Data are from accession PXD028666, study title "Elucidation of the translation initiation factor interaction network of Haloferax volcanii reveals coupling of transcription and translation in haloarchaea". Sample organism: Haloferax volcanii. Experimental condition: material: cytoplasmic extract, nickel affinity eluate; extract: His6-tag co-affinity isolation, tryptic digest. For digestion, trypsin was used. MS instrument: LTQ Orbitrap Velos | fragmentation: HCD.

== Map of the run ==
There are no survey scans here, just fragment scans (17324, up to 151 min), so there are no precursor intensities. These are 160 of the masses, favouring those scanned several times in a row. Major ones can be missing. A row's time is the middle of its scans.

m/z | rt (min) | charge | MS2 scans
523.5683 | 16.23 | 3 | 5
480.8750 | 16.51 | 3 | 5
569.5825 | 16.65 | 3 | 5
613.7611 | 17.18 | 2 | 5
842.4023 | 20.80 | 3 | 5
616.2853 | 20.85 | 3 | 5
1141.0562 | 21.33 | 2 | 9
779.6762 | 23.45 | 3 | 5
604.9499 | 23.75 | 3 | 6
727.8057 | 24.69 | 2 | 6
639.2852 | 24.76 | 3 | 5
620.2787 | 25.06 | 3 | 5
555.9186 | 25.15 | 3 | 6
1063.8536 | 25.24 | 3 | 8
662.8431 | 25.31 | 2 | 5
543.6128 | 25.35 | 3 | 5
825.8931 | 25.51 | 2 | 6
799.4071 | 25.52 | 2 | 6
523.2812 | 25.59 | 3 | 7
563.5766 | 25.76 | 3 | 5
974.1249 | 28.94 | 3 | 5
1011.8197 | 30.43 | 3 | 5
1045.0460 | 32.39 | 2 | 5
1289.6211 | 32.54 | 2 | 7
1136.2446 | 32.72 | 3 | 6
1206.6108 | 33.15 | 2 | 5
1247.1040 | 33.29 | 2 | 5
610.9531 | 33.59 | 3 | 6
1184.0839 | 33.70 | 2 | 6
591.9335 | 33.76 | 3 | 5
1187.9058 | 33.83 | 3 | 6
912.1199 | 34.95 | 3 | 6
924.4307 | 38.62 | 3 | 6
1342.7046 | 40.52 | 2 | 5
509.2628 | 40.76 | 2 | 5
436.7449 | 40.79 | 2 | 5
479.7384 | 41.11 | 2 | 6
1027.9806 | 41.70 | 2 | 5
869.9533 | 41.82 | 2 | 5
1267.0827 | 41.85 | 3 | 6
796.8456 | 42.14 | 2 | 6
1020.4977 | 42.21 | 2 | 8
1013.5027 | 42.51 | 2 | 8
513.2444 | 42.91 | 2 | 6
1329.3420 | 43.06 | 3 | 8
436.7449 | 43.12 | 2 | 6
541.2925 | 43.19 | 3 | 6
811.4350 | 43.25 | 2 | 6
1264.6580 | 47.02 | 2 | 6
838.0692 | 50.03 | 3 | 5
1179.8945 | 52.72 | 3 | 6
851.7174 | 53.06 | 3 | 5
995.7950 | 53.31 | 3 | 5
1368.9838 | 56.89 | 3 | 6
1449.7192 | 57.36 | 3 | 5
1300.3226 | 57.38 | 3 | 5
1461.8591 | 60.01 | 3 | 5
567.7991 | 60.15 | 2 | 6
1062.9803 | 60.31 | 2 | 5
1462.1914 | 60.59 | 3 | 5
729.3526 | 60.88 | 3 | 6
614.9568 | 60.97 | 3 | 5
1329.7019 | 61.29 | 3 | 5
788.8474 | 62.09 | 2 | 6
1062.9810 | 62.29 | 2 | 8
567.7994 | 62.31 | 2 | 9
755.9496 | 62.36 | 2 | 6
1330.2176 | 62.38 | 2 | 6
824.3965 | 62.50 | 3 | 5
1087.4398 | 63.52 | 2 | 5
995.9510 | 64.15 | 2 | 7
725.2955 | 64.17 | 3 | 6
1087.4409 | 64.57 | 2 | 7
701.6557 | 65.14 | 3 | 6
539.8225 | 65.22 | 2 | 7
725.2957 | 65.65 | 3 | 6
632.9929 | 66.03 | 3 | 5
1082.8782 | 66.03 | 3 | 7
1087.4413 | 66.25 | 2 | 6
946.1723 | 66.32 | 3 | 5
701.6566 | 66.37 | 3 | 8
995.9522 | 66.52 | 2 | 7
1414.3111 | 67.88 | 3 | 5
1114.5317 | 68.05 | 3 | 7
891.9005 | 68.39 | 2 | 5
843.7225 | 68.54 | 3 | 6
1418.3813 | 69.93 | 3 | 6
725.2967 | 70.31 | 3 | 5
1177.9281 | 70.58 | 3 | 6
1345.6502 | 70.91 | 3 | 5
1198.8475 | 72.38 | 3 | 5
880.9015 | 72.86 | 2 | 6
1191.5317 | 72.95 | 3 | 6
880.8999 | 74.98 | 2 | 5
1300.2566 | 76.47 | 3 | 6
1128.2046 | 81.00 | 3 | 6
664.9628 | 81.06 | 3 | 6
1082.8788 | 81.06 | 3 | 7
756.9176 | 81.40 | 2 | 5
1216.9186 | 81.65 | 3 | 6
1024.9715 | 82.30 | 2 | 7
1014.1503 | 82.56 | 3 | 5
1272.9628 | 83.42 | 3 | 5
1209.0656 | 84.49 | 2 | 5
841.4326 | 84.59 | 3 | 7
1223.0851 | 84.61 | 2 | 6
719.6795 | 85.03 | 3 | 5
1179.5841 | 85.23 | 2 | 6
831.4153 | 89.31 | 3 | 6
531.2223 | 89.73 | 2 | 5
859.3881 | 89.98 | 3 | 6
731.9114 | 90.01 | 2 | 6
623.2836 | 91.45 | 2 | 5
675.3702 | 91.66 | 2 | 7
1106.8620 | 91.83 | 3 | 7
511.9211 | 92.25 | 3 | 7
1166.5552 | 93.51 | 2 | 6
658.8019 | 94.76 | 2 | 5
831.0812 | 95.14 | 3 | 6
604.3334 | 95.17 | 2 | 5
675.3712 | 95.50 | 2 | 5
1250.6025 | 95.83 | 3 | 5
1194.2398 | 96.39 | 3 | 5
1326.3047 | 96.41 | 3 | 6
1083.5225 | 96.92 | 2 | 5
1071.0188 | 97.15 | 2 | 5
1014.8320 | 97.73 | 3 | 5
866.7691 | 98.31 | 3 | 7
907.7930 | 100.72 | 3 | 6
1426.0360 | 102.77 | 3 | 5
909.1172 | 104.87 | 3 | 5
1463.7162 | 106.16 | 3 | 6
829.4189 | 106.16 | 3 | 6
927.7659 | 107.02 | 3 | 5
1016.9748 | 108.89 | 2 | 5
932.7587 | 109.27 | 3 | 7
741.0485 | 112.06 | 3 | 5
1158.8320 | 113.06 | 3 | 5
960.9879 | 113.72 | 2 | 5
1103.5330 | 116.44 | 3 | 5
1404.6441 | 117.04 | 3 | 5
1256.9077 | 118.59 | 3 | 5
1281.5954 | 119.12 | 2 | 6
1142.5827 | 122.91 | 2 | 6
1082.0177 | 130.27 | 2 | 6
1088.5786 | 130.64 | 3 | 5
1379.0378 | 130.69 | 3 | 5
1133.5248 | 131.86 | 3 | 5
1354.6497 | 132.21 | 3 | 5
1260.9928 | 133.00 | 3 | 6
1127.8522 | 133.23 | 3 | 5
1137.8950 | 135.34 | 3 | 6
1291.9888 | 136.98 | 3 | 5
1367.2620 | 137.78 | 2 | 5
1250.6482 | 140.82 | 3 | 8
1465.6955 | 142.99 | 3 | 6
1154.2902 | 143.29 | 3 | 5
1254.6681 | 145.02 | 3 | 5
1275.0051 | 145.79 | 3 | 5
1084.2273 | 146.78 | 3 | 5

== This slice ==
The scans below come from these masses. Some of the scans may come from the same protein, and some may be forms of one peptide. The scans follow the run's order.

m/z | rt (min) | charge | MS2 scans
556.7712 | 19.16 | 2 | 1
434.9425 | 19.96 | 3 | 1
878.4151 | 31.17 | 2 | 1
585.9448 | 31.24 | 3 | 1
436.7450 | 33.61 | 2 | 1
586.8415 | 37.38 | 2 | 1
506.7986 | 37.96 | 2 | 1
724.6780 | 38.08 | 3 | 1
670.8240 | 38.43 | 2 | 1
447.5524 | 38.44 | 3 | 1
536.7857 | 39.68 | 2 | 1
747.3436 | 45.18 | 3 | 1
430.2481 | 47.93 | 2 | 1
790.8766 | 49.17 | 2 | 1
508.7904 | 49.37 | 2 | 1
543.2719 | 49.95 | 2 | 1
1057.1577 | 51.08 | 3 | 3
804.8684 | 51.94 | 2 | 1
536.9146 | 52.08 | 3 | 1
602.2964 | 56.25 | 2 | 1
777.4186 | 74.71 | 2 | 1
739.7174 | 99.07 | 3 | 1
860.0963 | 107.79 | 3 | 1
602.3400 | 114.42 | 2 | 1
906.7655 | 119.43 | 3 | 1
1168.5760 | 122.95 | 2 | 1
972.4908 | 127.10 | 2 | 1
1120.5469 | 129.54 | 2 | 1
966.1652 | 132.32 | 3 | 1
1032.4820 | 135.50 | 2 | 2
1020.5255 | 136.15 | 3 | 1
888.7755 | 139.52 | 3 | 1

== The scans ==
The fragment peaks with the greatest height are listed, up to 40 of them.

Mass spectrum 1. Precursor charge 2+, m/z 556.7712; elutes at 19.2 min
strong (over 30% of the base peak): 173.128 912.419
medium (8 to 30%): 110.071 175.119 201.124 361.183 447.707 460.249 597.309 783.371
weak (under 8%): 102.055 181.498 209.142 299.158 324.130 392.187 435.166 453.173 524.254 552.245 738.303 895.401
Call: TVEGEHVGER, 0.99
Protein: Phosphoribosyl-AMP cyclohydrolase (hisI, A0A8T5BZA1)
Annotation:
m/z 175.12: y1+
m/z 361.18: y3+
m/z 460.25: y4+
m/z 597.31: y5+
m/z 299.16: y5++
m/z 783.37: y7+
m/z 392.19: y7++
m/z 912.42: y8+
m/z 201.12: b2+
m/z 895.40: y8-NH3+
m/z 447.71: y8-H2O++
m/z 173.13: a2+
m/z 324.13: int. GEH
m/z 453.17: int. EGEH
m/z 102.06: Imm-E
m/z 110.07: Imm-H

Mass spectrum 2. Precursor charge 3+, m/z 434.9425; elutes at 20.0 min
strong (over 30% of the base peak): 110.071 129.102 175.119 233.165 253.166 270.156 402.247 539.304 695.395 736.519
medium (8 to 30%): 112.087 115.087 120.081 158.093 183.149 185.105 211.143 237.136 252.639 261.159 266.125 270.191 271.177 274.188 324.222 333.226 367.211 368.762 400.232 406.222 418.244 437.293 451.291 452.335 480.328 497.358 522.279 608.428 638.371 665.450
Call: IRPLKGVHQVR, 0.99
Protein: Putative nickel-responsive regulator (JK351_13300, A0A8T5CPX6)
Annotation:
m/z 175.12: y1+
m/z 274.19: y2+
m/z 402.25: y3+
m/z 539.30: y4+
m/z 270.16: y4++
m/z 638.37: y5+
m/z 695.40: y6+
m/z 270.19: b2+
m/z 480.33: b4+
m/z 608.43: b5+
m/z 665.45: b6+
m/z 333.23: b6++
m/z 451.29: b8++
m/z 158.09: y1-NH3+
m/z 522.28: y4-NH3+
m/z 253.17: b2-NH3+
m/z 324.22: b6-H2O++
m/z 452.34: a4+
m/z 183.15: int. PL-CO
m/z 211.14: int. PL
m/z 237.14: int. VH
m/z 266.13: int. HQ
m/z 110.07: Imm-H
m/z 112.09: Imm-R-NH3

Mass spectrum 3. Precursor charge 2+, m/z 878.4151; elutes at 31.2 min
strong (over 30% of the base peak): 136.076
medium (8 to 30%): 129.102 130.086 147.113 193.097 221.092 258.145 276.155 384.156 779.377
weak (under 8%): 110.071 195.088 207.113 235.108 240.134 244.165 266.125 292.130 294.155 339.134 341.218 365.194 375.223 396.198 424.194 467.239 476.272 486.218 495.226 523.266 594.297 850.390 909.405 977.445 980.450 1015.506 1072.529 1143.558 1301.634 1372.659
Call: GYYAGTAGHVSSETVEK, 0.99
Protein: IS200-type transposase (C498_02420, A0A384KMK6)
Annotation:
m/z 147.11: y1+
m/z 276.16: y2+
m/z 375.22: y3+
m/z 476.27: y4+
m/z 779.38: y7+
m/z 1015.51: y9+
m/z 1072.53: y10+
m/z 1143.56: y11+
m/z 1301.63: y13+
m/z 1372.66: y14+
m/z 221.09: b2+
m/z 384.16: b3+
m/z 977.45: b10+
m/z 129.10: y1-H2O+
m/z 130.09: y1-NH3+
m/z 258.15: y2-H2O+
m/z 193.10: a2+
m/z 195.09: int. GH
m/z 207.11: int. YA-CO
m/z 235.11: int. YA
m/z 266.13: int. AGH
m/z 292.13: int. YAG
m/z 294.16: int. GHV
m/z 365.19: int. AGHV
m/z 110.07: Imm-H
m/z 136.08: Imm-Y

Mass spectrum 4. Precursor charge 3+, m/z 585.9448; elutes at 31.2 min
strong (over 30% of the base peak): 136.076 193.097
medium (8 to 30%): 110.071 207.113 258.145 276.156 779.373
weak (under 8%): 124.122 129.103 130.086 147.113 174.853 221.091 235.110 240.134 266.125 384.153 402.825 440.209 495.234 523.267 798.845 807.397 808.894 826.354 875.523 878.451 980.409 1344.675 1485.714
Same neutral mass as scan 3, at another charge and at about the same time. Recurring here: scan 3's b2+, b3+, y1+, y2+ and y7+.
Call: GYYAGTAGHVSSETVEK, 0.90
Protein: IS200-type transposase (C498_02420, A0A384KMK6)
Annotation:
m/z 147.11: y1+
m/z 276.16: y2+
m/z 779.37: y7+
m/z 878.45: y8+
m/z 221.09: b2+
m/z 384.15: b3+
m/z 129.10: y1-H2O+
m/z 130.09: y1-NH3+
m/z 258.15: y2-H2O+
m/z 193.10: a2+
m/z 266.13: int. AGH
m/z 110.07: Imm-H
m/z 136.08: Imm-Y

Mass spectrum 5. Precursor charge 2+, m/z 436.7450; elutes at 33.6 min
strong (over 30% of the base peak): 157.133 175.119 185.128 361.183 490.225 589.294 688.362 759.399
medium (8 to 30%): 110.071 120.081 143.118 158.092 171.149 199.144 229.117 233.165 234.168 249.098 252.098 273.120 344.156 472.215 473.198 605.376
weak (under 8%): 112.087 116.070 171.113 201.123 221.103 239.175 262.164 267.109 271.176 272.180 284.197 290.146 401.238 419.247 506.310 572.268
Call: LAVVEADR, 0.99
Protein: Putative nickel-responsive regulator (JK351_13300, A0A8T5CPX6)
Annotation:
m/z 175.12: y1+
m/z 290.15: y2+
m/z 361.18: y3+
m/z 490.23: y4+
m/z 589.29: y5+
m/z 688.36: y6+
m/z 759.40: y7+
m/z 185.13: b2+
m/z 284.20: b3+
m/z 158.09: y1-NH3+
m/z 273.12: y2-NH3+
m/z 344.16: y3-NH3+
m/z 472.22: y4-H2O+
m/z 473.20: y4-NH3+
m/z 572.27: y5-NH3+
m/z 157.13: a2+
m/z 143.12: int. AV-CO
m/z 171.11: int. AV
m/z 171.15: int. VV-CO
m/z 199.14: int. VV
m/z 201.12: int. VE-CO
m/z 229.12: int. VE
m/z 112.09: Imm-R-NH3

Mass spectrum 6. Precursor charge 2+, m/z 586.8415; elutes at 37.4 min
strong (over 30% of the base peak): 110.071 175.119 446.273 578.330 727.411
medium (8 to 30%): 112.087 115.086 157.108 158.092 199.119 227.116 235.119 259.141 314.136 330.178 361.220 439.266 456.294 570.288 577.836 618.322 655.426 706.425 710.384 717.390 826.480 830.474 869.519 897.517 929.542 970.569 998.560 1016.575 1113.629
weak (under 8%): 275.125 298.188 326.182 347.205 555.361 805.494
Call: RSVLVGDVATR, 0.99
Protein: IS200-type transposase (C498_02420, A0A384KMK6)
Annotation:
m/z 175.12: y1+
m/z 347.21: y3+
m/z 446.27: y4+
m/z 618.32: y6+
m/z 717.39: y7+
m/z 830.47: y8+
m/z 929.54: y9+
m/z 1016.58: y10+
m/z 456.29: b4+
m/z 555.36: b5+
m/z 727.41: b7+
m/z 826.48: b8+
m/z 897.52: b9+
m/z 998.56: b10+
m/z 157.11: y1-H2O+
m/z 158.09: y1-NH3+
m/z 259.14: y2-NH3+
m/z 330.18: y3-NH3+
m/z 227.12: b2-NH3+
m/z 326.18: b3-NH3+
m/z 439.27: b4-NH3+
m/z 710.38: b7-NH3+
m/z 869.52: a9+
m/z 970.57: a10+
m/z 577.84: p-H2O++
m/z 578.33: p-NH3++
m/z 112.09: Imm-R-NH3

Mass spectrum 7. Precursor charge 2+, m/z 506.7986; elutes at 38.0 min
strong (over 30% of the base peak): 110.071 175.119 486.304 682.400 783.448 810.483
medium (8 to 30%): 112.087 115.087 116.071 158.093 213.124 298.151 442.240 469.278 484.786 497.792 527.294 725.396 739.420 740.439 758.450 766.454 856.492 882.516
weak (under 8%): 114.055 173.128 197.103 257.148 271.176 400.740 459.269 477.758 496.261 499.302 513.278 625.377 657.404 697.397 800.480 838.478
Call: [Acetyl]-AVTGRPTLR, 0.99
Protein: Ribonuclease H (JK351_13445, A0A8T5C213)
Annotation:
m/z 175.12: y1+
m/z 486.30: y4+
m/z 800.48: y7+
m/z 400.74: y7++
m/z 114.06: b1+
m/z 213.12: b2+
m/z 527.29: b5+
m/z 725.40: b7+
m/z 838.48: b8+
m/z 158.09: y1-NH3+
m/z 271.18: y2-NH3+
m/z 469.28: y4-NH3+
m/z 625.38: y5-NH3+
m/z 682.40: y6-NH3+
m/z 783.45: y7-NH3+
m/z 882.52: y8-NH3+
m/z 499.30: a5+
m/z 697.40: a7+
m/z 810.48: a8+
m/z 497.79: p-H2O++
m/z 112.09: Imm-R-NH3

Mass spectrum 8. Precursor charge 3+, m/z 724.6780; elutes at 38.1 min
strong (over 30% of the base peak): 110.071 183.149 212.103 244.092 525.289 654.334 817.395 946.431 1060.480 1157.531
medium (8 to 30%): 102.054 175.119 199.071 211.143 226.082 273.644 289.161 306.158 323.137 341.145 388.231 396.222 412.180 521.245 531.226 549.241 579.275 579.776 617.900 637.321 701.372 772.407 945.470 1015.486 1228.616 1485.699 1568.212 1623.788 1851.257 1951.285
Call: ENPAHPLANAPNEYEHVNR, 0.99
Protein: Ribonuclease H (JK351_13445, A0A8T5C213)
Annotation:
m/z 175.12: y1+
m/z 289.16: y2+
m/z 388.23: y3+
m/z 525.29: y4+
m/z 654.33: y5+
m/z 817.40: y6+
m/z 946.43: y7+
m/z 1060.48: y8+
m/z 1157.53: y9+
m/z 579.28: y9++
m/z 1623.79: y14+
m/z 244.09: b2+
m/z 341.15: b3+
m/z 412.18: b4+
m/z 549.24: b5+
m/z 1015.49: b10+
m/z 226.08: b2-H2O+
m/z 323.14: b3-H2O+
m/z 531.23: b5-H2O+
m/z 102.05: a1+
m/z 521.25: a5+
m/z 183.15: int. PL-CO
m/z 211.14: int. PL
m/z 212.10: int. NP
m/z 306.16: int. PAH
m/z 396.22: int. PLAN
m/z 110.07: Imm-H
m/z 579.78: y9++ 13C

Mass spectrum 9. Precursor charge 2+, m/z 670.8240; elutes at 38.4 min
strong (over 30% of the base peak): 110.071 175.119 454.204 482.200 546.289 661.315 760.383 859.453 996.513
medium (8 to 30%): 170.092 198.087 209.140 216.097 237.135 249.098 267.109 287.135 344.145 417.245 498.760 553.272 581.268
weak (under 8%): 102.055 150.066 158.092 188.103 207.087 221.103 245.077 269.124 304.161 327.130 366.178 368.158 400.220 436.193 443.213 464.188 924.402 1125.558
Call: GGTEHVVDELER, 0.99
Protein: Thermosome subunit 3 (cct3, Q9HHA2) (or a close relative)
Annotation:
m/z 175.12: y1+
m/z 304.16: y2+
m/z 417.25: y3+
m/z 546.29: y4+
m/z 661.32: y5+
m/z 760.38: y6+
m/z 859.45: y7+
m/z 996.51: y8+
m/z 498.76: y8++
m/z 1125.56: y9+
m/z 216.10: b3+
m/z 482.20: b5+
m/z 581.27: b6+
m/z 924.40: b9+
m/z 158.09: y1-NH3+
m/z 287.14: y2-NH3+
m/z 400.22: y3-NH3+
m/z 198.09: b3-H2O+
m/z 327.13: b4-H2O+
m/z 464.19: b5-H2O+
m/z 188.10: a3+
m/z 454.20: a5+
m/z 553.27: a6+
m/z 209.14: int. HV-CO
m/z 237.14: int. HV
m/z 245.08: int. DE
m/z 249.10: int. EH-H2O
m/z 267.11: int. EH
m/z 344.15: int. VDE
m/z 366.18: int. EHV
m/z 368.16: int. TEH
m/z 443.21: int. VVDE
m/z 102.06: Imm-E
m/z 110.07: Imm-H

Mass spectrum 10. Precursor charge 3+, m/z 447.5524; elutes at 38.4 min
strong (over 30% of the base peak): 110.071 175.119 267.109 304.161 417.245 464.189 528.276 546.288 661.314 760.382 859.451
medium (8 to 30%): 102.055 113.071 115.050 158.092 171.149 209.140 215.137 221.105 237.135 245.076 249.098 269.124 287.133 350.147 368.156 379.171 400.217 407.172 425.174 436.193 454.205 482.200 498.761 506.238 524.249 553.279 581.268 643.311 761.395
Same neutral mass as scan 9, at another charge and at about the same time. Recurring here: scan 9's y1+, y2+, y3+, y4+, y5+, y6+, y7+ and y8++.
Call: GGTEHVVDELER, 0.99
Protein: Thermosome subunit 3 (cct3, Q9HHA2) (or a close relative)
Annotation:
m/z 175.12: y1+
m/z 304.16: y2+
m/z 417.25: y3+
m/z 546.29: y4+
m/z 661.31: y5+
m/z 760.38: y6+
m/z 859.45: y7+
m/z 498.76: y8++
m/z 115.05: b2+
m/z 482.20: b5+
m/z 581.27: b6+
m/z 158.09: y1-NH3+
m/z 287.13: y2-NH3+
m/z 400.22: y3-NH3+
m/z 528.28: y4-H2O+
m/z 464.19: b5-H2O+
m/z 454.21: a5+
m/z 209.14: int. HV-CO
m/z 237.14: int. HV
m/z 245.08: int. DE
m/z 249.10: int. EH-H2O
m/z 267.11: int. EH
m/z 350.15: int. TEH-H2O
m/z 368.16: int. TEH
m/z 102.06: Imm-E
m/z 110.07: Imm-H

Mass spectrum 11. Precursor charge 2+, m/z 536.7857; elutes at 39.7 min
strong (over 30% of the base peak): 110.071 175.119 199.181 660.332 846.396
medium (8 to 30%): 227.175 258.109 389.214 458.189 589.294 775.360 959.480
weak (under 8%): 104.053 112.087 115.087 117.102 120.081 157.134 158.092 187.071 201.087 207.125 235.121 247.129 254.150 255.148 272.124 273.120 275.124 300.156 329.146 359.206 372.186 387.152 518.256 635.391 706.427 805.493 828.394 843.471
Call: IIADAAEVDR, 0.99
Protein: Small ribosomal subunit protein uS13 (rps13, A0A8T5CY04)
Annotation:
m/z 175.12: y1+
m/z 389.21: y3+
m/z 518.26: y4+
m/z 589.29: y5+
m/z 660.33: y6+
m/z 775.36: y7+
m/z 846.40: y8+
m/z 959.48: y9+
m/z 227.18: b2+
m/z 158.09: y1-NH3+
m/z 273.12: y2-NH3+
m/z 372.19: y3-NH3+
m/z 199.18: a2+
m/z 187.07: int. AD
m/z 201.09: int. AE
m/z 258.11: int. ADA
m/z 272.12: int. AAE
m/z 300.16: int. IAD
m/z 329.15: int. ADAA
m/z 387.15: int. DAAE
m/z 112.09: Imm-R-NH3

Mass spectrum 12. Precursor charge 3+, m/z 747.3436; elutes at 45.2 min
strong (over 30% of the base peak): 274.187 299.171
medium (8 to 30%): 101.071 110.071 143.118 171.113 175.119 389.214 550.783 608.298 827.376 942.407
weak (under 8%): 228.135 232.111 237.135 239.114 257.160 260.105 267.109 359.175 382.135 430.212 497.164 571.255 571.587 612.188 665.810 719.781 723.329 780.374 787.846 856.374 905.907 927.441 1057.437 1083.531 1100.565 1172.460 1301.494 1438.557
Call: AVQMVHEDDN[Deamidated]GVFHRDDVR, 0.99
Protein: Thermosome subunit 3 (cct3, Q9HHA2)
Annotation:
m/z 175.12: y1+
m/z 274.19: y2+
m/z 389.21: y3+
m/z 1100.57: y9+
m/z 550.78: y9++
m/z 608.30: y10++
m/z 665.81: y11++
m/z 723.33: y12++
m/z 787.85: y13++
m/z 856.37: y14++
m/z 905.91: y15++
m/z 171.11: b2+
m/z 299.17: b3+
m/z 430.21: b4+
m/z 257.16: y2-NH3+
m/z 780.37: y6-NH3+
m/z 927.44: y7-NH3+
m/z 1083.53: y9-NH3+
m/z 143.12: a2+
m/z 228.14: int. VQ
m/z 232.11: int. QM-CO
m/z 237.14: int. VH
m/z 239.11: int. HE-CO
m/z 260.11: int. QM
m/z 267.11: int. HE
m/z 359.18: int. VQM
m/z 382.14: int. HED
m/z 497.16: int. HEDD
m/z 101.07: Imm-Q
m/z 110.07: Imm-H

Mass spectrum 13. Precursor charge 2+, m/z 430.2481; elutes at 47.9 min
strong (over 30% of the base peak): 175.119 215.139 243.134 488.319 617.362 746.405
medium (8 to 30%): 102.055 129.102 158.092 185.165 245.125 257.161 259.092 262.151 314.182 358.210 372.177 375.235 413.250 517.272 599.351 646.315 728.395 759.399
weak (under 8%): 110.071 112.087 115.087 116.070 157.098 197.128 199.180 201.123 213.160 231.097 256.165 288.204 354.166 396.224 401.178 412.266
Call: IEELLSR, 0.99
Protein: Putative nickel-responsive regulator (JK351_13300, A0A8T5CPX6)
Annotation:
m/z 175.12: y1+
m/z 262.15: y2+
m/z 375.24: y3+
m/z 488.32: y4+
m/z 617.36: y5+
m/z 746.41: y6+
m/z 243.13: b2+
m/z 372.18: b3+
m/z 158.09: y1-NH3+
m/z 245.13: y2-NH3+
m/z 358.21: y3-NH3+
m/z 599.35: y5-H2O+
m/z 728.40: y6-H2O+
m/z 354.17: b3-H2O+
m/z 215.14: a2+
m/z 201.12: int. LS
m/z 231.10: int. EE-CO
m/z 259.09: int. EE
m/z 102.06: Imm-E
m/z 112.09: Imm-R-NH3

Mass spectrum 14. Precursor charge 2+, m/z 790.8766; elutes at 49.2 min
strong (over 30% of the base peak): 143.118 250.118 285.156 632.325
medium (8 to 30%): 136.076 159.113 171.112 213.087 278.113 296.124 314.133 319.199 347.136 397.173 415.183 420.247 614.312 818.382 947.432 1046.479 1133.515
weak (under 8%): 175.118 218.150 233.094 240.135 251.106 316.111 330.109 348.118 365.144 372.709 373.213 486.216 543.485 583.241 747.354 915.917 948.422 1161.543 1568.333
Call: GINYSVEADPDTTAK, 0.99
Protein: Large ribosomal subunit protein uL22 (rpl22, A0A558GB36)
Annotation:
m/z 218.15: y2+
m/z 319.20: y3+
m/z 420.25: y4+
m/z 632.33: y6+
m/z 747.35: y7+
m/z 818.38: y8+
m/z 947.43: y9+
m/z 1133.52: y11+
m/z 171.11: b2+
m/z 285.16: b3+
m/z 1046.48: b10+
m/z 614.31: y6-H2O+
m/z 143.12: a2+
m/z 213.09: int. DP
m/z 250.12: int. NY-CO
m/z 278.11: int. NY
m/z 296.12: int. PDT-H2O
m/z 314.13: int. PDT
m/z 316.11: int. EAD
m/z 347.14: int. NYS-H2O
m/z 365.14: int. NYS
m/z 415.18: int. VEAD
m/z 136.08: Imm-Y

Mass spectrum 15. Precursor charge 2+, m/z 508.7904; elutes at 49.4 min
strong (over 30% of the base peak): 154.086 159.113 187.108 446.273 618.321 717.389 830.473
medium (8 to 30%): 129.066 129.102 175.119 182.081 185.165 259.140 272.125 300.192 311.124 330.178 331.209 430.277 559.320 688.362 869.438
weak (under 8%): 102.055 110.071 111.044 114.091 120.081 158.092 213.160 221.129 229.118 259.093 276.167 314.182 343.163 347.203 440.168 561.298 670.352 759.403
Relative to scan 6, the neutral mass is about 156.10 Da lighter. Shared peaks include scan 6's y1+, y3+, y4+, y6+, y7+ and y8+. Moved by the same mass: that scan's b4+ to 300.19 (b3+ here).
Call: SVLVGDVATR, 0.99
Protein: IS200-type transposase (C498_02420, A0A384KMK6)
Annotation:
m/z 175.12: y1+
m/z 276.17: y2+
m/z 347.20: y3+
m/z 446.27: y4+
m/z 561.30: y5+
m/z 618.32: y6+
m/z 717.39: y7+
m/z 830.47: y8+
m/z 187.11: b2+
m/z 300.19: b3+
m/z 158.09: y1-NH3+
m/z 259.14: y2-NH3+
m/z 330.18: y3-NH3+
m/z 159.11: a2+
m/z 185.17: int. VL-CO
m/z 213.16: int. VL
m/z 272.13: int. VGD
m/z 343.16: int. GDVA

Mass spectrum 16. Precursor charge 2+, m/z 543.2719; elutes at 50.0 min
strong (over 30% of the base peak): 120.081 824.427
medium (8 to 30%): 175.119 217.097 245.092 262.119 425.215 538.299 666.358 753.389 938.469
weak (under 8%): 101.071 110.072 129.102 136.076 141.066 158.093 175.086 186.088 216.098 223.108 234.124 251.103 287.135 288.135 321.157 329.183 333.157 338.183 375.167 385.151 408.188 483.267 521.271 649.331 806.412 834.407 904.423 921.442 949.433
Call: FNASQLSYR, 0.99
Protein: Gfo/Idh/MocA family oxidoreductase (JK351_02440, A0A8T5BXU4)
Annotation:
m/z 175.12: y1+
m/z 338.18: y2+
m/z 425.22: y3+
m/z 538.30: y4+
m/z 666.36: y5+
m/z 753.39: y6+
m/z 824.43: y7+
m/z 938.47: y8+
m/z 262.12: b2+
m/z 333.16: b3+
m/z 158.09: y1-NH3+
m/z 321.16: y2-NH3+
m/z 408.19: y3-NH3+
m/z 521.27: y4-NH3+
m/z 649.33: y5-NH3+
m/z 806.41: y7-H2O+
m/z 921.44: y8-NH3+
m/z 245.09: b2-NH3+
m/z 234.12: a2+
m/z 186.09: int. NA
m/z 216.10: int. SQ
m/z 223.11: int. SY-CO
m/z 251.10: int. SY
m/z 287.14: int. ASQ
m/z 329.18: int. SQL
m/z 101.07: Imm-Q
m/z 120.08: Imm-F
m/z 136.08: Imm-Y

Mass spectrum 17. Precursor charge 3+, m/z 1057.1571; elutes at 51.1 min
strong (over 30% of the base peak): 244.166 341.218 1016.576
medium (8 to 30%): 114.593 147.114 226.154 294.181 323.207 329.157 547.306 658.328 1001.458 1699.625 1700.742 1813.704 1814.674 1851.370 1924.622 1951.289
Call: no confident match

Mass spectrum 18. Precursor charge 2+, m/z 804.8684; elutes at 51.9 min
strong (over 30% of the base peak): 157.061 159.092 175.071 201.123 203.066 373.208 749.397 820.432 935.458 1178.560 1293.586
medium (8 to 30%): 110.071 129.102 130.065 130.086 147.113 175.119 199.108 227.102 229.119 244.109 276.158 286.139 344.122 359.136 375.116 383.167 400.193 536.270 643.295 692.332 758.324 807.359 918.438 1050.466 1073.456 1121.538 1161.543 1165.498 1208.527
Call: SDIDGWDAGRYPEK, 0.99
Protein: Large ribosomal subunit protein uL22 (rpl22, A0A558GB36)
Annotation:
m/z 147.11: y1+
m/z 276.16: y2+
m/z 373.21: y3+
m/z 536.27: y4+
m/z 749.40: y6+
m/z 820.43: y7+
m/z 935.46: y8+
m/z 1121.54: y9+
m/z 1178.56: y10+
m/z 1293.59: y11+
m/z 203.07: b2+
m/z 1073.46: b10+
m/z 129.10: y1-H2O+
m/z 130.09: y1-NH3+
m/z 918.44: y8-NH3+
m/z 1161.54: y10-NH3+
m/z 175.07: a2+
m/z 199.11: int. PE-CO
m/z 201.12: int. DI-CO
m/z 227.10: int. PE
m/z 229.12: int. DI
m/z 244.11: int. GW
m/z 286.14: int. IDG
m/z 359.14: int. DGW
m/z 400.19: int. DAGR
m/z 159.09: Imm-W

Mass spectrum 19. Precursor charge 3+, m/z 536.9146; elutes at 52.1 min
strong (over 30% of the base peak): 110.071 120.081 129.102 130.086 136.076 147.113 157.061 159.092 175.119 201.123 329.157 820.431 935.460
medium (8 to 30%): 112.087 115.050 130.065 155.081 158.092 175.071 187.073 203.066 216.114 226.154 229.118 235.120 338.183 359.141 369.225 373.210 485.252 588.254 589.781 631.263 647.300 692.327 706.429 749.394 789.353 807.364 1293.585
Same neutral mass as scan 18, in a different charge state and at about the same time. The peaks in common include scan 18's b2+, y1+, y3+, y6+, y7+, y8+ and y11+.
Call: SDIDGWDAGRYPEK, 0.99
Protein: Large ribosomal subunit protein uL22 (rpl22, A0A558GB36)
Annotation:
m/z 147.11: y1+
m/z 373.21: y3+
m/z 749.39: y6+
m/z 820.43: y7+
m/z 935.46: y8+
m/z 589.78: y10++
m/z 1293.59: y11+
m/z 647.30: y11++
m/z 203.07: b2+
m/z 129.10: y1-H2O+
m/z 130.09: y1-NH3+
m/z 175.07: a2+
m/z 187.07: int. DA
m/z 201.12: int. DI-CO
m/z 229.12: int. DI
m/z 112.09: Imm-R-NH3
m/z 136.08: Imm-Y
m/z 159.09: Imm-W

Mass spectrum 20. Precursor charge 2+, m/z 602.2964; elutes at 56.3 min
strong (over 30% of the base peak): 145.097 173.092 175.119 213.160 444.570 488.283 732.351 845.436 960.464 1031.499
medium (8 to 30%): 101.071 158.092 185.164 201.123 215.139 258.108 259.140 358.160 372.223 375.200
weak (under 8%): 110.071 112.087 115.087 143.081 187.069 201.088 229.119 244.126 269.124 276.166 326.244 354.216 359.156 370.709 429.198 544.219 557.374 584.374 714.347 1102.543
Call: TAADLEDIAER, 0.99
Protein: Gfo/Idh/MocA family oxidoreductase (JK351_02440, A0A8T5BXU4)
Annotation:
m/z 175.12: y1+
m/z 375.20: y3+
m/z 488.28: y4+
m/z 732.35: y6+
m/z 845.44: y7+
m/z 960.46: y8+
m/z 1031.50: y9+
m/z 1102.54: y10+
m/z 173.09: b2+
m/z 244.13: b3+
m/z 359.16: b4+
m/z 158.09: y1-NH3+
m/z 714.35: y6-H2O+
m/z 145.10: a2+
m/z 115.09: int. AA-CO
m/z 143.08: int. AA
m/z 187.07: int. AD
m/z 201.09: int. AE
m/z 201.12: int. DL-CO
m/z 229.12: int. DL
m/z 258.11: int. AAD
m/z 358.16: int. DLE
m/z 429.20: int. ADLE
m/z 112.09: Imm-R-NH3

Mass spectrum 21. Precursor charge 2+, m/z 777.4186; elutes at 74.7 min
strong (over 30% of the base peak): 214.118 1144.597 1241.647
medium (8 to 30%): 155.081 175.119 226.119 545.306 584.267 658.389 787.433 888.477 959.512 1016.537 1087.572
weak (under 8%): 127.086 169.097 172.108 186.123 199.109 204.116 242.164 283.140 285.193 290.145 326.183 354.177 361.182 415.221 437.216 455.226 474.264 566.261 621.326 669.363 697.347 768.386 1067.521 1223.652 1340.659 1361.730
Call: GGVVPGAGATEIAIADR, 0.99
Protein: Thermosome subunit 3 (cct3, Q9HHA2)
Annotation:
m/z 175.12: y1+
m/z 290.15: y2+
m/z 361.18: y3+
m/z 474.26: y4+
m/z 545.31: y5+
m/z 658.39: y6+
m/z 787.43: y7+
m/z 888.48: y8+
m/z 959.51: y9+
m/z 1016.54: y10+
m/z 1087.57: y11+
m/z 1144.60: y12+
m/z 1241.65: y13+
m/z 621.33: y13++
m/z 214.12: b3+
m/z 1223.65: y13-H2O+
m/z 186.12: a3+
m/z 127.09: int. PG-CO
m/z 155.08: int. PG
m/z 226.12: int. PGA
m/z 283.14: int. PGAG
m/z 354.18: int. PGAGA
m/z 415.22: int. ATEI
m/z 455.23: int. PGAGAT

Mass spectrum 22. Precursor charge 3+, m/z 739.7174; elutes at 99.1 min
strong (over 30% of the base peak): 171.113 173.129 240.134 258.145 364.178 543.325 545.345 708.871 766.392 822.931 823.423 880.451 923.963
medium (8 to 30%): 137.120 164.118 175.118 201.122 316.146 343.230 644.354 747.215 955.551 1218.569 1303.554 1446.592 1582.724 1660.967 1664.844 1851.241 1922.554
Call: LGSLSDLDESDLGRVDAVSIR, 0.99
Protein: Thermosome subunit 3 (cct3, Q9HHA2)
Annotation:
m/z 175.12: y1+
m/z 545.35: y5+
m/z 543.33: y10++
m/z 644.35: y12++
m/z 708.87: y13++
m/z 766.39: y14++
m/z 822.93: y15++
m/z 880.45: y16++
m/z 923.96: y17++
m/z 171.11: b2+
m/z 258.15: b3+
m/z 240.13: b3-H2O+
m/z 173.13: int. SL-CO
m/z 201.12: int. SL

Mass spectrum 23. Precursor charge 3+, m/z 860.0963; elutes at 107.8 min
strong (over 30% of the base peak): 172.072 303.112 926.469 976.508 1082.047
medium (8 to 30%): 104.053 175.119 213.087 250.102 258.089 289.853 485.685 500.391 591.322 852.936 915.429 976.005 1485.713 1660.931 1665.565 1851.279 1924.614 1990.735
Call: GNMLPDVFTSQLRDEGAGVPVGYR, 0.90
Protein: tRNA(Met) cytidine acetyltransferase TmcA (tmcA, D4GW73)
Annotation:
m/z 175.12: y1+
m/z 591.32: y5+
m/z 852.94: y16++
m/z 926.47: y17++
m/z 976.01: y18++
m/z 1082.05: y20++
m/z 172.07: b2+
m/z 303.11: b3+
m/z 213.09: int. PD
m/z 104.05: Imm-M
m/z 976.51: y18++ 13C

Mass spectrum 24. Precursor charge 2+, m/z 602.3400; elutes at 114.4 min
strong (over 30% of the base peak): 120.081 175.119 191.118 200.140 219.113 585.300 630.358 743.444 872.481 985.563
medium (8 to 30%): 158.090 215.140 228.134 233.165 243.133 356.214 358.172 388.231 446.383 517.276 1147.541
Call: AFLELLENVR, 0.99
Protein: Large ribosomal subunit protein uL22 (rpl22, A0A558GB36)
Annotation:
m/z 175.12: y1+
m/z 388.23: y3+
m/z 517.28: y4+
m/z 630.36: y5+
m/z 743.44: y6+
m/z 872.48: y7+
m/z 985.56: y8+
m/z 219.11: b2+
m/z 158.09: y1-NH3+
m/z 191.12: a2+
m/z 215.14: int. LE-CO
m/z 243.13: int. LE
m/z 120.08: Imm-F

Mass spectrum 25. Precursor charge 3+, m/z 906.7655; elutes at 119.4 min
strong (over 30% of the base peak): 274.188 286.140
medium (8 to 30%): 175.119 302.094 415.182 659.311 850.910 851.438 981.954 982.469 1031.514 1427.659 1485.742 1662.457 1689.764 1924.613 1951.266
Call: LGDELEVFDALAEGENVGERGEDVR, 0.90
Protein: Molybdopterin molybdotransferase MoeA (JK351_15670, A0A8T5C3K3)
Annotation:
m/z 175.12: y1+
m/z 274.19: y2+
m/z 850.91: y16++
m/z 981.95: y18++
m/z 286.14: b3+
m/z 415.18: b4+
m/z 1427.66: y13-H2O+

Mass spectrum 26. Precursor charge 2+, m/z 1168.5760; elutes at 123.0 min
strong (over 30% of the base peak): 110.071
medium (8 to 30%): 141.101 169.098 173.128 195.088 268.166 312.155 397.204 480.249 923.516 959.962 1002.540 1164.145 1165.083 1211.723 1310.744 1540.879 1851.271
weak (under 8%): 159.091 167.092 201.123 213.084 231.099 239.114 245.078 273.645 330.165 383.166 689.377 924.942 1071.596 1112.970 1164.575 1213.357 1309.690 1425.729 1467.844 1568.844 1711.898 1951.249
Call: not identified

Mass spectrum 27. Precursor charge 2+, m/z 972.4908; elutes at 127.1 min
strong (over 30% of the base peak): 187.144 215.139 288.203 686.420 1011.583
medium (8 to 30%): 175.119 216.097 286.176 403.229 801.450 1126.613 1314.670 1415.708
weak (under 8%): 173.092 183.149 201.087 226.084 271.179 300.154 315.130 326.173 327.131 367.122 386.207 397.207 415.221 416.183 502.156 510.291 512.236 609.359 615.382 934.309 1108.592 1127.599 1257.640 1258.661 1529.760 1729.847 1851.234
Call: TLAENTGMDPIDALVDLR, 0.99
Protein: Thermosome subunit 3 (cct3, Q9HHA2)
Annotation:
m/z 175.12: y1+
m/z 288.20: y2+
m/z 403.23: y3+
m/z 615.38: y5+
m/z 686.42: y6+
m/z 801.45: y7+
m/z 1011.58: y9+
m/z 1126.61: y10+
m/z 1257.64: y11+
m/z 1314.67: y12+
m/z 1415.71: y13+
m/z 1529.76: y14+
m/z 1729.85: y16+
m/z 215.14: b2+
m/z 286.18: b3+
m/z 415.22: b4+
m/z 271.18: y2-NH3+
m/z 386.21: y3-NH3+
m/z 1108.59: y10-H2O+
m/z 397.21: b4-H2O+
m/z 512.24: b5-NH3+
m/z 187.14: a2+
m/z 173.09: int. AE-CO
m/z 201.09: int. AE
m/z 216.10: int. NT
m/z 300.15: int. IDA
m/z 315.13: int. AEN
m/z 326.17: int. DPI
m/z 510.29: int. PIDAL
m/z 609.36: int. PIDALV

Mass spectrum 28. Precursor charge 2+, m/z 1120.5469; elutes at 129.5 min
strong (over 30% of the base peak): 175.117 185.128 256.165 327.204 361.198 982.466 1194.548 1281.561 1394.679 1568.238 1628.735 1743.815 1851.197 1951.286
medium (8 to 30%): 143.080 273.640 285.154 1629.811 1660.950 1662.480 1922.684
Call: AALAAVDSFLSPDLSEYEWR, 0.99
Protein: tRNA(Met) cytidine acetyltransferase TmcA (tmcA, D4GW73)
Annotation:
m/z 175.12: y1+
m/z 361.20: y2+
m/z 982.47: y7+
m/z 1194.55: y9+
m/z 1281.56: y10+
m/z 1394.68: y11+
m/z 1628.74: y13+
m/z 1743.82: y14+
m/z 143.08: b2+
m/z 256.17: b3+
m/z 327.20: b4+
m/z 185.13: int. AL

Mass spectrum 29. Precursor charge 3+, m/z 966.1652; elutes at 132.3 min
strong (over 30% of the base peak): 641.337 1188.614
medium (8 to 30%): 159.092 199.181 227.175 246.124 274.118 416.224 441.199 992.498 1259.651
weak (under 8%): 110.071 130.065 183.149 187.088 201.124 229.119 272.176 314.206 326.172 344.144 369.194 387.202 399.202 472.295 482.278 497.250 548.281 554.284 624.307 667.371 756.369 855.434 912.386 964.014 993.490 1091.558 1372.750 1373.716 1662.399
Call: LLSWLDDQPIDDLLAPVHVDPQPGSR, 0.90
Protein: Creatininase family protein (JK351_00635, A0A8T5BV69)
Annotation:
m/z 416.22: y4+
m/z 641.34: y6+
m/z 756.37: y7+
m/z 855.43: y8+
m/z 992.50: y9+
m/z 1091.56: y10+
m/z 1188.61: y11+
m/z 1259.65: y12+
m/z 1372.75: y13+
m/z 227.18: b2+
m/z 314.21: b3+
m/z 399.20: y4-NH3+
m/z 624.31: y6-NH3+
m/z 482.28: b4-H2O+
m/z 199.18: a2+
m/z 201.12: int. LS
m/z 229.12: int. LD
m/z 246.12: int. SW-CO
m/z 274.12: int. SW
m/z 326.17: int. PID
m/z 344.14: int. LDD
m/z 369.19: int. LSW-H2O
m/z 387.20: int. LSW
m/z 441.20: int. PIDD
m/z 548.28: int. PVHVD
m/z 554.28: int. PIDDL
m/z 667.37: int. PIDDLL
m/z 110.07: Imm-H
m/z 159.09: Imm-W

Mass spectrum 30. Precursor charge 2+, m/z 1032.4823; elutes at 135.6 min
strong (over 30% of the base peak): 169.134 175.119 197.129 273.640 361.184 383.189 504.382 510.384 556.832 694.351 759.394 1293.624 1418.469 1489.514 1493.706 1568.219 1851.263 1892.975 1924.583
Call: GMPVADAEEYLEAVIDGER, 0.90
Protein: Large ribosomal subunit protein uL22 (rpl22, A0A558GB36)
Annotation:
m/z 175.12: y1+
m/z 361.18: y3+
m/z 759.39: y7+
m/z 1293.62: y11+
m/z 1493.71: y13+
m/z 383.19: int. PVAD

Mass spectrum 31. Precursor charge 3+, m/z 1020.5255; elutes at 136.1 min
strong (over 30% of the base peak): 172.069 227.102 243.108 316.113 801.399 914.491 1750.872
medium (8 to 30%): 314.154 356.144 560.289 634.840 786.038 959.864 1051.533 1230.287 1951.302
Call: GNAQLVLIAEDVSPEEIVMHLPELADEK, 0.60
Protein: Large ribosomal subunit protein eL8 (rpl7ae, A0A558GD62), if the peptide is right
Annotation:
m/z 801.40: y7+
m/z 914.49: y8+
m/z 1051.53: y9+
m/z 172.07: b2+
m/z 243.11: b3+
m/z 227.10: int. PE
m/z 316.11: int. AED
m/z 356.14: int. PEE

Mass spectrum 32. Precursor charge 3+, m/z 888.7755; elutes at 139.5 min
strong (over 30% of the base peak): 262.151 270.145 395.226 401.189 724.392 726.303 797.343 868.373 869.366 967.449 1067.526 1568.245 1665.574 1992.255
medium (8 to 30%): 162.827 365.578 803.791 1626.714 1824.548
Call: MSVTLPPSLLSELDDVVAAGEYDSR, 0.60
Protein: Putative nickel-responsive regulator (JK351_13300, A0A8T5CPX6), if the peptide is right
Annotation:
m/z 262.15: y2+
m/z 726.30: y6+
m/z 797.34: y7+
m/z 868.37: y8+
m/z 967.45: y9+
m/z 401.19: b4-H2O+
m/z 395.23: int. LPPS

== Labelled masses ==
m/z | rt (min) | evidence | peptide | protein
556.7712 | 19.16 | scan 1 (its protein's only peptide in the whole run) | TVEGEHVGER | hisI (rests on one peptide)
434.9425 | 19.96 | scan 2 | IRPLKGVHQVR | Putative nickel-responsive regulator (A0A8T5CPX6)
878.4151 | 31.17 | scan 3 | GYYAGTAGHVSSETVEK | IS200-type transposase (A0A384KMK6)
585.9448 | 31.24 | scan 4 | GYYAGTAGHVSSETVEK | IS200-type transposase (A0A384KMK6)
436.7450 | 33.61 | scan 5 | LAVVEADR | Putative nickel-responsive regulator (A0A8T5CPX6)
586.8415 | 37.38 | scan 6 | RSVLVGDVATR | IS200-type transposase (A0A384KMK6)
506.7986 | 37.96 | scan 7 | [Acetyl]-AVTGRPTLR | Ribonuclease H (A0A8T5C213)
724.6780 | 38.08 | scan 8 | ENPAHPLANAPNEYEHVNR | Ribonuclease H (A0A8T5C213)
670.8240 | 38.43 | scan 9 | GGTEHVVDELER | cct3 (or a close relative)
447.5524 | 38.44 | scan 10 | GGTEHVVDELER | cct3 (or a close relative)
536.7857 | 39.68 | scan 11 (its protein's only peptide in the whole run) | IIADAAEVDR | rps13 (rests on one peptide)
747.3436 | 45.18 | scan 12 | AVQMVHEDDN[Deamidated]GVFHRDDVR | cct3
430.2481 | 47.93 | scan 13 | IEELLSR | Putative nickel-responsive regulator (A0A8T5CPX6)
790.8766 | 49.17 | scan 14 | GINYSVEADPDTTAK | rpl22
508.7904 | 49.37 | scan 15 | SVLVGDVATR | IS200-type transposase (A0A384KMK6)
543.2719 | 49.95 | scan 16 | FNASQLSYR | Gfo/Idh/MocA family oxidoreductase (A0A8T5BXU4)
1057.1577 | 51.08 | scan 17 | not assigned | -
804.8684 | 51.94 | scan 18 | SDIDGWDAGRYPEK | rpl22
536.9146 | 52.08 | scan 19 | SDIDGWDAGRYPEK | rpl22
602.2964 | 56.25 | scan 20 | TAADLEDIAER | Gfo/Idh/MocA family oxidoreductase (A0A8T5BXU4)
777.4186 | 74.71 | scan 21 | GGVVPGAGATEIAIADR | cct3
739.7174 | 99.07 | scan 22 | LGSLSDLDESDLGRVDAVSIR | cct3
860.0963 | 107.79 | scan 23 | GNMLPDVFTSQLRDEGAGVPVGYR | tmcA
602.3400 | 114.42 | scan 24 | AFLELLENVR | rpl22
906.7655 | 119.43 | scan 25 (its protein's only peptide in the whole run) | LGDELEVFDALAEGENVGERGEDVR | Molybdopterin molybdotransferase MoeA (A0A8T5C3K3) (rests on one peptide)
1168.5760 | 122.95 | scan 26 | not assigned | -
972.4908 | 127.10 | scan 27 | TLAENTGMDPIDALVDLR | cct3
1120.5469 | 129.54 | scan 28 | AALAAVDSFLSPDLSEYEWR | tmcA
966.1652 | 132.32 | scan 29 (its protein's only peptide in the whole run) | LLSWLDDQPIDDLLAPVHVDPQPGSR | Creatininase family protein (A0A8T5BV69) (rests on one peptide)
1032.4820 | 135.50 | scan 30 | GMPVADAEEYLEAVIDGER | rpl22
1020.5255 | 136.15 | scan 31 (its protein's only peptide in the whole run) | GNAQLVLIAEDVSPEEIVMHLPELADEK (uncertain) | rpl7ae, if the peptide is right (rests on one peptide)
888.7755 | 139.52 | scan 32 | MSVTLPPSLLSELDDVVAAGEYDSR (uncertain) | Putative nickel-responsive regulator (A0A8T5CPX6), if the peptide is right

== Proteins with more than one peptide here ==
- Scans 2, 5 and 13: 3 peptides of Putative nickel-responsive regulator (JK351_13300, A0A8T5CPX6). These scans cover residues 113-138 of its 138 residues. Scan 32 may belong here too.
- Scans 3, 4, 6 and 15: 3 peptides of IS200-type transposase (C498_02420, A0A384KMK6). These scans cover residues 23-33 and 103-119 of its 129 residues.
- Scans 7 and 8: 2 peptides of Ribonuclease H (JK351_13445, A0A8T5C213). These scans cover residues 2-10 and 159-177 of its 212 residues.
- Scans 9, 10, 12, 21, 22 and 27: 5 peptides of Thermosome subunit 3 (cct3, Q9HHA2). These scans cover residues 181-199, 331-351, 376-387, 403-419 and 448-465 of its 524 residues. 1 of the peptides could also come from a close relative.
- Scans 14, 18, 19, 24 and 30: 4 peptides of Large ribosomal subunit protein uL22 (rpl22, A0A558GB36). These scans cover residues 2-16, 38-56, 71-84 and 88-97 of its 153 residues.
- Scans 16 and 20: 2 peptides of Gfo/Idh/MocA family oxidoreductase (JK351_02440, A0A8T5BXU4). These scans cover residues 118-128 and 170-178 of its 368 residues.
- Scans 23 and 28: 2 peptides of tRNA(Met) cytidine acetyltransferase TmcA (tmcA, D4GW73). These scans cover residues 502-525 and 639-658 of its 754 residues.